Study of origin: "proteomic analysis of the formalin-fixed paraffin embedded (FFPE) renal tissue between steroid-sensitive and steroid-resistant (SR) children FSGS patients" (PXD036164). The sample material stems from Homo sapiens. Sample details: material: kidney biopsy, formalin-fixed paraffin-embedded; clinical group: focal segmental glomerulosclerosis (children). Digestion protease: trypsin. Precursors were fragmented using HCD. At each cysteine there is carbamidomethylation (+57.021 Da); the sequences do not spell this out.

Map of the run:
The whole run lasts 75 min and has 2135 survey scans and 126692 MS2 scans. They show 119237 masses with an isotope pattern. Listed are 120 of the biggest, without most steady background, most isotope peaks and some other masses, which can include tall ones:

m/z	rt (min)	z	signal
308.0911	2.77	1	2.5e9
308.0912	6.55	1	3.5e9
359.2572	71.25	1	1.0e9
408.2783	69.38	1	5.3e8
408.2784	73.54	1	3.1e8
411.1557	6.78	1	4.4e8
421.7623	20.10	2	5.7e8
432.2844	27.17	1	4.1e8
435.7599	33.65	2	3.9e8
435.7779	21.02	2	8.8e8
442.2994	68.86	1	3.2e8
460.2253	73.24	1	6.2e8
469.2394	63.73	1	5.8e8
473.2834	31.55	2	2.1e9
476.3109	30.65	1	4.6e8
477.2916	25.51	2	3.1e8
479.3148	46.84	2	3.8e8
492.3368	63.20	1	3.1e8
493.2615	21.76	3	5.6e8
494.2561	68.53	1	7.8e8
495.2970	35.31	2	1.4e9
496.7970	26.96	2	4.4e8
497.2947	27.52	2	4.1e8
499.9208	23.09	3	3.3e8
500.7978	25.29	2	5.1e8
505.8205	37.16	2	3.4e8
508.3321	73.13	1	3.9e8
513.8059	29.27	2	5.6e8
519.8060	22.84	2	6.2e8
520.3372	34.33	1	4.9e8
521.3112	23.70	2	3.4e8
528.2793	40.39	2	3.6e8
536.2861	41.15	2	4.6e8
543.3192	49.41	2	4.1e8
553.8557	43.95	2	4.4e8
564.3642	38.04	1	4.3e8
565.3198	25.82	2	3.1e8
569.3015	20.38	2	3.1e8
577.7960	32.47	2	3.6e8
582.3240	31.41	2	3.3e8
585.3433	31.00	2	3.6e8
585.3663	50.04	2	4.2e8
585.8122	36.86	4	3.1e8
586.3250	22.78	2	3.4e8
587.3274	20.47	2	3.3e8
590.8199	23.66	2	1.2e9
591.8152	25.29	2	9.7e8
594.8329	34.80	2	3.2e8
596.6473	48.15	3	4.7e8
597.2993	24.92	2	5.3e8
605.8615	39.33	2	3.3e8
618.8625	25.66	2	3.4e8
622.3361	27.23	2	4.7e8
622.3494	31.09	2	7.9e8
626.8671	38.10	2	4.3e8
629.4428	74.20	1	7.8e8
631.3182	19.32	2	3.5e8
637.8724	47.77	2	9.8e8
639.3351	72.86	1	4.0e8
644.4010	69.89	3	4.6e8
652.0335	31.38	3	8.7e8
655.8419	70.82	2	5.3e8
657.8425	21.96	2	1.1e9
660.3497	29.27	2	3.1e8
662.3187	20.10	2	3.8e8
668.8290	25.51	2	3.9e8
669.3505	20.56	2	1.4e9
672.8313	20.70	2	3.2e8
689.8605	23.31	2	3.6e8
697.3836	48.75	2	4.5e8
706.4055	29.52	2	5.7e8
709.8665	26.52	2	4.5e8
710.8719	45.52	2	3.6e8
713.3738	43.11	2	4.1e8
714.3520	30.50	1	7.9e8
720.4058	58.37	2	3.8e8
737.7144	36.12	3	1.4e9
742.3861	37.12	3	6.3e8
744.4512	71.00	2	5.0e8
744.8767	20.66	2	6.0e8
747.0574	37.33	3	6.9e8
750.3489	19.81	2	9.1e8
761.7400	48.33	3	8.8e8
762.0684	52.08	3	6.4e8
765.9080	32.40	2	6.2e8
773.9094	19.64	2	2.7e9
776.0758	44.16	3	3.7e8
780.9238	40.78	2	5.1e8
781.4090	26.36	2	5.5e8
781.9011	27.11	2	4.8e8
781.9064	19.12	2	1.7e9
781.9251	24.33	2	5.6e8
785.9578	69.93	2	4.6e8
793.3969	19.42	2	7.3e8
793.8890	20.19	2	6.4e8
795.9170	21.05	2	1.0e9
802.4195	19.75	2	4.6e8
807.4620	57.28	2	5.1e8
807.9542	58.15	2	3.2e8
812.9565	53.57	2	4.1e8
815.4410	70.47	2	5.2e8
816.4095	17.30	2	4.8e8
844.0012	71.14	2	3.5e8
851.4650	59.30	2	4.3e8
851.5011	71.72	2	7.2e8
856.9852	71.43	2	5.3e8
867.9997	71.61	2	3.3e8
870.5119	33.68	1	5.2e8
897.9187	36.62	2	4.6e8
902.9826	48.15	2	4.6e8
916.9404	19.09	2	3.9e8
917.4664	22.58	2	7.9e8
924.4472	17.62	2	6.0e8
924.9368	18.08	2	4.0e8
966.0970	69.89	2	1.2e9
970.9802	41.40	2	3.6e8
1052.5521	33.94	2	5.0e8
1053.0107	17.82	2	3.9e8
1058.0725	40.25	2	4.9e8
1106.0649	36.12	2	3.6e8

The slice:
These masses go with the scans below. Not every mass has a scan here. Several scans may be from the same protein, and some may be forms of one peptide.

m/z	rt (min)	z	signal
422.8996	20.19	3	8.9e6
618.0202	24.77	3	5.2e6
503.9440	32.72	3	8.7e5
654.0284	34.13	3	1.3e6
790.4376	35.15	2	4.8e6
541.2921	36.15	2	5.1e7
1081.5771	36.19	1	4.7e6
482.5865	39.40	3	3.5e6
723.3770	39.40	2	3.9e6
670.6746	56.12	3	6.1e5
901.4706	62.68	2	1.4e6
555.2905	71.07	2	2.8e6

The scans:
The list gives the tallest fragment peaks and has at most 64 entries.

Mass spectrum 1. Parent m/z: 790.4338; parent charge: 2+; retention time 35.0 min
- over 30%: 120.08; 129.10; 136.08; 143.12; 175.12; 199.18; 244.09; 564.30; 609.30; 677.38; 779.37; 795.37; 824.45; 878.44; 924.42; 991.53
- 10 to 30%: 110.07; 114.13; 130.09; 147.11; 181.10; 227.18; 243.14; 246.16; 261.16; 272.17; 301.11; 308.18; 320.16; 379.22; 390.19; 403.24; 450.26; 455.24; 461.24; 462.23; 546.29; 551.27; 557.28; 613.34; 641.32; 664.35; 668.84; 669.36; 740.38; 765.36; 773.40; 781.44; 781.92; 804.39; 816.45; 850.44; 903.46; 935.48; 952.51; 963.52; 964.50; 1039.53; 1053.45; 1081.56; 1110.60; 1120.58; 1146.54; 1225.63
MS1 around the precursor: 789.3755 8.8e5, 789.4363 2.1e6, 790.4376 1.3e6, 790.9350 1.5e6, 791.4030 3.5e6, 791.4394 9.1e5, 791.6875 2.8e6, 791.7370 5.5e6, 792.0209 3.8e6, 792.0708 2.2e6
Ion assignments: y1 +K = 147.11 | y7 = 816.45 | y8 +F = 963.52 | y9 +F = 1110.60 | y10 +D = 1225.63 | b2 +LL = 227.18 | b7 = 878.44 | b8 +G = 935.48 | y1-H2O = 129.10 | y1-NH3 = 130.09 | a2 = 199.18 | prec-H2O^2 = 781.44 | prec-NH3^2 = 781.92 | immonium F = 120.08
Best candidate: LLQDFFNGK[+14.0157]ELNK
ID confidence: uncertain, 60%
Other contenders: LLQDFFNGKE[+14.0157]LNK, outside chance, 25%
From: Heat shock cognate 71 kDa protein (HSPA8, P11142) (or a close relative)

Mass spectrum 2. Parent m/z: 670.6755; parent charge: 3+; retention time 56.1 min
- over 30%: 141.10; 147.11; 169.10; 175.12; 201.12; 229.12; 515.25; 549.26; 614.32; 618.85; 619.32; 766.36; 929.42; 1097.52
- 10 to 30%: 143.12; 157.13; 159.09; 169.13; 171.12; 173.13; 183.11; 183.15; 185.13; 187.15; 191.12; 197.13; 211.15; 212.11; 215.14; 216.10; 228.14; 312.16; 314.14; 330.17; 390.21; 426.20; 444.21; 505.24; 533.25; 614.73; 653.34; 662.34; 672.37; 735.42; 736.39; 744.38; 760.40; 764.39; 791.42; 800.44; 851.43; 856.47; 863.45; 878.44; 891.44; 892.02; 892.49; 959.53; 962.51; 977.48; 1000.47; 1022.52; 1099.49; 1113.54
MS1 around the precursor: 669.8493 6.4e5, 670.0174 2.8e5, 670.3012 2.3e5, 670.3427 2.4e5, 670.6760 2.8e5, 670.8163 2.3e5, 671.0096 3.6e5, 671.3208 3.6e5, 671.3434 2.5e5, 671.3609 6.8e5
Ion assignments: y1 +R = 175.12 | y3 +SQ = 390.21 | y4 +D = 505.24 | y6 +FN = 766.36 | y7 +Y = 929.42 | y8 +A = 1000.47 | y9 +P = 1097.52 | y9^2 = 549.26 | y16^2 = 891.44 | b2 +[+27.9949]-TV = 229.12 | b3 +T = 330.17 | b4 +N = 444.21 | b5 +A = 515.25 | b6 +V = 614.32 | b3-H2O = 312.16 | b4-H2O = 426.20 | a2 = 201.12
Best candidate: [+27.9949]-TVTNAVVTVPAYFNDSQR
ID confidence: probable, 85%
Other contenders: n/a
From: Heat shock cognate 71 kDa protein (HSPA8, P11142)

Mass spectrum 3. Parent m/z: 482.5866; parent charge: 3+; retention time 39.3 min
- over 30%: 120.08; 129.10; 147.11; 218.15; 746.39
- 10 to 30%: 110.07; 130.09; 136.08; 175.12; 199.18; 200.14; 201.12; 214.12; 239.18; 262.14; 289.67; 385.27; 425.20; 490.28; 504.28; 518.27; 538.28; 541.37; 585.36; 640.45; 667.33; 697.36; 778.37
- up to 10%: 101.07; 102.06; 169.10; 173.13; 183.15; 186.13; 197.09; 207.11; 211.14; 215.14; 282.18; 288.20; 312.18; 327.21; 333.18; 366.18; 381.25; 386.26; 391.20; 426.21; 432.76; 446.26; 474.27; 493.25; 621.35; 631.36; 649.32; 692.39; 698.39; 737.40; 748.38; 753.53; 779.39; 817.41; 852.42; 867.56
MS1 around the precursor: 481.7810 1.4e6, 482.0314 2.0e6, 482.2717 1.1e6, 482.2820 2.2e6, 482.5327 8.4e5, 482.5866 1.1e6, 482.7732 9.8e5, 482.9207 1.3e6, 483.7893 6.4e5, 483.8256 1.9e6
Ion assignments: y1 +K = 147.11 | y2 +D = 262.14 | y3 +Y = 425.20 | y4 +I = 538.28 | y5 +E = 667.33 | b3 +FKD = 391.20 | b4 +I = 504.28 | y1-H2O = 129.10 | y1-NH3 = 130.09 | y5-H2O = 649.32 | y6-NH3 = 778.37 | immonium Q = 101.07 | immonium E = 102.06 | immonium F = 120.08 | immonium Y = 136.08
Best candidate: FKDIFQEIYDK
ID confidence: secure, 99%
Other contenders: n/a
From: Isocitrate dehydrogenase [NADP] cytoplasmic (IDH1, O75874)

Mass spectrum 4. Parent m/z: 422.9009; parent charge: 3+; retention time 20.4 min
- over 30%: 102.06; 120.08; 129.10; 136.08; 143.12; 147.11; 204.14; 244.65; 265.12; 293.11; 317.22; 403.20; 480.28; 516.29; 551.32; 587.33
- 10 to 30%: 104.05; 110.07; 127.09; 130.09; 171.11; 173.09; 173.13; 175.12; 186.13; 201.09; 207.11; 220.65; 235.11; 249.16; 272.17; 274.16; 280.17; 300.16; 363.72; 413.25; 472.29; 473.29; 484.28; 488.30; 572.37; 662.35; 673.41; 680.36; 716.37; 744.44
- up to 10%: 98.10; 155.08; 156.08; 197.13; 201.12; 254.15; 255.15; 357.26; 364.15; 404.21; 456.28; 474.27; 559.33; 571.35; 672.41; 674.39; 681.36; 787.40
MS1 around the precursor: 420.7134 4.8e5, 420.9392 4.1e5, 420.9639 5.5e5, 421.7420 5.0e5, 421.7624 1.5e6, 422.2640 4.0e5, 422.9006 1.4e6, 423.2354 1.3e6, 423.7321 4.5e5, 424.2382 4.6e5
Ion assignments: y1 +K = 147.11 | y2 +G = 204.14 | y3 +L = 317.22 | y4 +Y = 480.28 | y5 +A = 551.32 | y6 +E = 680.36 | b2 +MK[+14.0157] = 274.16 | b3 +E = 403.20 | b4 +I = 516.29 | b5 +A = 587.33 | b6 +E = 716.37 | b7 +A = 787.40 | y1-H2O = 129.10 | y1-NH3 = 130.09 | y2-H2O = 186.13 | y6-H2O = 662.35 | a4 = 488.30 | a5 = 559.33 | internal-LG-CO = 143.12 | internal-LG = 171.11 | internal-AE-CO = 173.09 | internal-AE = 201.09 | internal-AY-CO = 207.11 | internal-AY = 235.11 | internal-EAY = 364.15 | immonium E = 102.06 | immonium M = 104.05 | immonium Y = 136.08
Best candidate: MK[+14.0157]EIAEAYLGK
ID confidence: favoured, 80%
Other contenders: n/a
From: Heat shock cognate 71 kDa protein (HSPA8, P11142), if the peptide is right

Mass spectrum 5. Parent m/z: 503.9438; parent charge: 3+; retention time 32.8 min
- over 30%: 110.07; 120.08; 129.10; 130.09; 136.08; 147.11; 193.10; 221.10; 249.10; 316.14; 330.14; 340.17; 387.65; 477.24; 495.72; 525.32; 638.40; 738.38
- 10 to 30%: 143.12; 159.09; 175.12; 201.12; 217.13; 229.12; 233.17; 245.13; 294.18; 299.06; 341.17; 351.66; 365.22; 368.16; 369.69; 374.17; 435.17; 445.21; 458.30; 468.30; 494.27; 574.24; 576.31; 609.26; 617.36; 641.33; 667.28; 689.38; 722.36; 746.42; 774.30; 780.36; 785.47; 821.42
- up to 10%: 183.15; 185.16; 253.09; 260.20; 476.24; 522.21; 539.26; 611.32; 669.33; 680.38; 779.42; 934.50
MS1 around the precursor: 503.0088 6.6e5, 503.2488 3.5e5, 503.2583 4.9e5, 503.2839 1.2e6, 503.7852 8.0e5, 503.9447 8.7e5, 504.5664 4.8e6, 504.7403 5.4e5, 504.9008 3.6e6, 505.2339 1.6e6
Ion assignments: none
Best candidate: no reliable match

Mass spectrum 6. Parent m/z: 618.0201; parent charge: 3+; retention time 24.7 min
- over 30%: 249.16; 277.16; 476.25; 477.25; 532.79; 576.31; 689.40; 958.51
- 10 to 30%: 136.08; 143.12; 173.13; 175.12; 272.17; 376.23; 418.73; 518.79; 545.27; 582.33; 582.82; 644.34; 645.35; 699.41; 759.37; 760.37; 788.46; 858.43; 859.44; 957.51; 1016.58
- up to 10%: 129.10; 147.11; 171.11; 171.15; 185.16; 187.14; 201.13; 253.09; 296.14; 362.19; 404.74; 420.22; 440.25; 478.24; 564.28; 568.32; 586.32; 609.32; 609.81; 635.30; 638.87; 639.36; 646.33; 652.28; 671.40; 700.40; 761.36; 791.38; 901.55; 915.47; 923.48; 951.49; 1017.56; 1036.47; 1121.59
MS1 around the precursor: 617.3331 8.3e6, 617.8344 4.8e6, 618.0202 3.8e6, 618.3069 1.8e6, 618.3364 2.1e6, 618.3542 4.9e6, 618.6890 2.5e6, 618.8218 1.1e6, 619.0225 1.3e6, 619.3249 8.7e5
Ion assignments: y1 +R = 175.12 | y4 +GST = 420.22 | y5 +G = 477.25 | y6 +V = 576.31 | y7 +L = 689.40 | y8 +V = 788.46 | y9 +I = 901.55 | y10 +D = 1016.58 | b5 = 586.32 | b6 +I = 699.41 | b7^2 +H = 418.73 | b8 +D = 951.49 | b8^2 = 476.25 | b9^2 +I = 532.79 | b10^2 +V = 582.33 | b11^2 +L = 638.87 | y11-H2O^2 = 568.32 | b4-H2O = 440.25 | a2 = 201.13 | internal-HD = 253.09 | b11^2 M+1 = 639.36
Best candidate: LDK[+14.0157]SQIHDIVLVGGSTR
ID confidence: favoured, 65%
Other contenders: LD[+14.0157]KSQIHDIVLVGGSTR, outside chance, 20%
From: Heat shock cognate 71 kDa protein (HSPA8, P11142)

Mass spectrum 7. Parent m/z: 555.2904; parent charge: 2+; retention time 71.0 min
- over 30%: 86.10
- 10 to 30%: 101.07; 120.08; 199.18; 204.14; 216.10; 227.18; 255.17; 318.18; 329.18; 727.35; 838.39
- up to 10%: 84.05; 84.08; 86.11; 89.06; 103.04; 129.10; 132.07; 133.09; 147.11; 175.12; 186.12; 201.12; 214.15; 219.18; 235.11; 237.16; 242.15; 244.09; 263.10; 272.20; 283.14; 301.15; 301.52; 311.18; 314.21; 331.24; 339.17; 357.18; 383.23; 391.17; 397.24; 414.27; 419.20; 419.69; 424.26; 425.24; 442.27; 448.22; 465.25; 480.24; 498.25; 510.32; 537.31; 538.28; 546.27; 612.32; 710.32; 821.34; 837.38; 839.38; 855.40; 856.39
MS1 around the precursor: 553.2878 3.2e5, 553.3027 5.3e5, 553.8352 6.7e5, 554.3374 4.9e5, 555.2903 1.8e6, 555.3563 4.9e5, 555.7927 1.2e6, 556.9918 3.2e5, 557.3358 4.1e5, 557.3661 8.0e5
Ion assignments: y1 +K = 147.11 | y2 +G = 204.14 | y3 +N = 318.18 | y4 +F = 465.25 | y5 +F = 612.32 | y6 +D = 727.35 | y7 +Q = 855.40 | b2 +[+27.9949]-LL = 255.17 | b3 +Q = 383.23 | b4 +D = 498.25 | y1-H2O = 129.10 | y2-H2O = 186.12 | y3-NH3 = 301.15 | y4-NH3 = 448.22 | y6-NH3 = 710.32 | y7-H2O = 837.38 | y7-NH3 = 838.39 | y7-H2O^2 = 419.20 | y7-NH3^2 = 419.69 | b2-H2O = 237.16 | b4-H2O = 480.24 | a2 = 227.18 | prec-H2O^2 = 546.27 | internal-LQ-CO = 214.15 | internal-QD-CO = 216.10 | internal-LQ = 242.15 | internal-QD = 244.09 | internal-LQD = 357.18 | immonium Q-NH3 = 84.05 | immonium K-NH3 = 84.08 | immonium L/I = 86.10 | immonium Q = 101.07 | immonium F = 120.08
Best candidate: [+27.9949]-LLQDFFNGK
ID confidence: probable, 85%
Other contenders: n/a
From: Heat shock cognate 71 kDa protein (HSPA8, P11142) (or a close relative)

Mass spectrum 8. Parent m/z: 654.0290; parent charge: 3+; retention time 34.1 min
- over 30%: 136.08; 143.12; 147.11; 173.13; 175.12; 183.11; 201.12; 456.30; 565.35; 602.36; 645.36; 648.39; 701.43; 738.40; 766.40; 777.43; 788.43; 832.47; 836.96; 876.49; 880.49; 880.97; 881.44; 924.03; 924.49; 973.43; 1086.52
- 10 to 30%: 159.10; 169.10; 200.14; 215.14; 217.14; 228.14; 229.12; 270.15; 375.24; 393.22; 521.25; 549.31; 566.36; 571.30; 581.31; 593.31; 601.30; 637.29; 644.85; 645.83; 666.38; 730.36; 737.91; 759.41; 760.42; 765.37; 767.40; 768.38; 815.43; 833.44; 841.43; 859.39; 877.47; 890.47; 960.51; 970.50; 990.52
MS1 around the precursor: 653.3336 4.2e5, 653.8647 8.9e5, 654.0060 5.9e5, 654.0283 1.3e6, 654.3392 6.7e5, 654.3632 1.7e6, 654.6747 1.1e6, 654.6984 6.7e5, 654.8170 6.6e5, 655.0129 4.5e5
Ion assignments: y1 +R = 175.12 | y3 +SL = 375.24 | y5 +NI = 602.36 | y6 +V = 701.43 | y7 +M = 832.47 | y13^2 = 737.91 | y14^2 +T = 788.43 | y15^2 +P = 836.96 | y16^2 +S = 880.49 | b2 +IS = 201.12 | y7-NH3 = 815.43 | b2-H2O = 183.11 | b3-H2O = 270.15 | a2 = 173.13
Best candidate: ISSPTGSK[+14.0157]DLQMVNISLR
ID confidence: favoured, 65%
Other contenders: ISSPTGSKD[+14.0157]LQMVNISLR, outside chance, 20%
From: Prohibitin-2 (PHB2, Q99623)

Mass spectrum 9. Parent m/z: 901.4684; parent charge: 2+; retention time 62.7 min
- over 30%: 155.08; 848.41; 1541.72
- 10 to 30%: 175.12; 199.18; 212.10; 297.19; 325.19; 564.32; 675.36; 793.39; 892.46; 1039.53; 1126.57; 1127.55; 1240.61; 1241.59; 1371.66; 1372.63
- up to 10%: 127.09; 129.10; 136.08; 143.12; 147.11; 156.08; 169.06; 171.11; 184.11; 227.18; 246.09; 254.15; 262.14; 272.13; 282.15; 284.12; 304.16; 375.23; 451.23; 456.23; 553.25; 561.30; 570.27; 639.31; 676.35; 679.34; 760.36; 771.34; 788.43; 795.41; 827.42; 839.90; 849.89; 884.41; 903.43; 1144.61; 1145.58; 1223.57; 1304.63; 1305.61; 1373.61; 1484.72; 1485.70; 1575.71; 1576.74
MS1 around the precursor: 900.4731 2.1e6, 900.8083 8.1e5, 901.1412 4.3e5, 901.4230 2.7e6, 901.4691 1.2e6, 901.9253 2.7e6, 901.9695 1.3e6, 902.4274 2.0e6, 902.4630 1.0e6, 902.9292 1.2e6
Ion assignments: y1 +K = 147.11 | y2 +D = 262.14 | y3 +L = 375.23 | y4 +W = 561.30 | y5 +N = 675.36 | y6 +I = 788.43 | y9 +NEI = 1144.61 | y10 +C = 1304.63 | b2 +IL = 227.18 | y1-H2O = 129.10 | a2 = 199.18 | prec-H2O^2 = 892.46
Best candidate: ILDK[+27.9949]CNEIINWLDK
ID confidence: outside chance, 35%
Other contenders: n/a
From: Heat shock cognate 71 kDa protein (HSPA8, P11142), if the peptide is right

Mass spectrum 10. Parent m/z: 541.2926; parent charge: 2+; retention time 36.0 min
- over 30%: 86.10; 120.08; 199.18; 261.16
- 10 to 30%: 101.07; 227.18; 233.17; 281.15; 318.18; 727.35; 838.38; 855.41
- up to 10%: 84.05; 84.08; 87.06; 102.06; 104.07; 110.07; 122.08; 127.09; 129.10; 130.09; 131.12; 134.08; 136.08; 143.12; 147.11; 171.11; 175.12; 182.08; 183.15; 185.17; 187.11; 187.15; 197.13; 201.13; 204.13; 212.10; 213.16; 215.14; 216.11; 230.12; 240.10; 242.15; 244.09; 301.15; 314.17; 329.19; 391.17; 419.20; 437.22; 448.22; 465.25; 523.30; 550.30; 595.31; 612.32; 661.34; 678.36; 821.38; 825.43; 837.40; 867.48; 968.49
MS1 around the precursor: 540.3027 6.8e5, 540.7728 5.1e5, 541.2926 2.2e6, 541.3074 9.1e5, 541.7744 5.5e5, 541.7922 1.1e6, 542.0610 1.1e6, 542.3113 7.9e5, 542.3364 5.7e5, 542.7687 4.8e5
Relative to scan 7, this peptide measures about 28.00 Da lighter. The peaks in common include scan 7's y1, y2, y3, y4, y5, y6 and y7. Shifted by that mass: that scan's b2 to 227.18.
Ion assignments: y1 +K = 147.11 | y2 +G = 204.13 | y3 +N = 318.18 | y4 +F = 465.25 | y5 +F = 612.32 | y6 +D = 727.35 | y7 +Q = 855.41 | y8 +L = 968.49 | b2 +LL = 227.18 | y1-H2O = 129.10 | y1-NH3 = 130.09 | y2-NH3 = 187.11 | y3-NH3 = 301.15 | y7-H2O = 837.40 | y7-NH3 = 838.38 | y7-H2O^2 = 419.20 | a2 = 199.18 | internal-LQ = 242.15 | internal-QD = 244.09 | immonium Q-NH3 = 84.05 | immonium K-NH3 = 84.08 | immonium L/I = 86.10 | immonium N = 87.06 | immonium Q = 101.07 | immonium F = 120.08
Best candidate: LLQDFFNGK
ID confidence: secure, 99%
Other contenders: n/a
From: Heat shock cognate 71 kDa protein (HSPA8, P11142) (or a close relative)

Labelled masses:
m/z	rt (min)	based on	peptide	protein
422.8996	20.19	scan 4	MK[+14.0157]EIAEAYLGK (uncertain)	HSPA8, if the peptide is right
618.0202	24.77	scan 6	LDK[+14.0157]SQIHDIVLVGGSTR (site uncertain)	HSPA8
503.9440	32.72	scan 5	not assigned	-
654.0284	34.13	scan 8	ISSPTGSK[+14.0157]DLQMVNISLR (site uncertain)	PHB2
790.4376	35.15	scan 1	LLQDFFNGK[+14.0157]ELNK (site uncertain)	HSPA8 (or a close relative)
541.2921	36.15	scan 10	LLQDFFNGK	HSPA8 (or a close relative)
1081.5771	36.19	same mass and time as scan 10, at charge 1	LLQDFFNGK	HSPA8 (or a close relative)
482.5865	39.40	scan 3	FKDIFQEIYDK	IDH1
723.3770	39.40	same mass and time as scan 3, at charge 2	FKDIFQEIYDK	IDH1
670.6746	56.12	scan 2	[+27.9949]-TVTNAVVTVPAYFNDSQR	HSPA8
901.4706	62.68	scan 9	ILDK[+27.9949]CNEIINWLDK (only a guess)	HSPA8, if the peptide is right
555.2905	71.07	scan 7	[+27.9949]-LLQDFFNGK	HSPA8 (or a close relative)

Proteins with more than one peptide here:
- Scans 1, 2, 6, 7 and 10: 4 peptides of Heat shock cognate 71 kDa protein (HSPA8, P11142). These scans cover residues 138-155, 326-342 and 349-361 of its 646 residues. 2 of the peptides could also come from a close relative. Scans 4 and 9 may belong here too.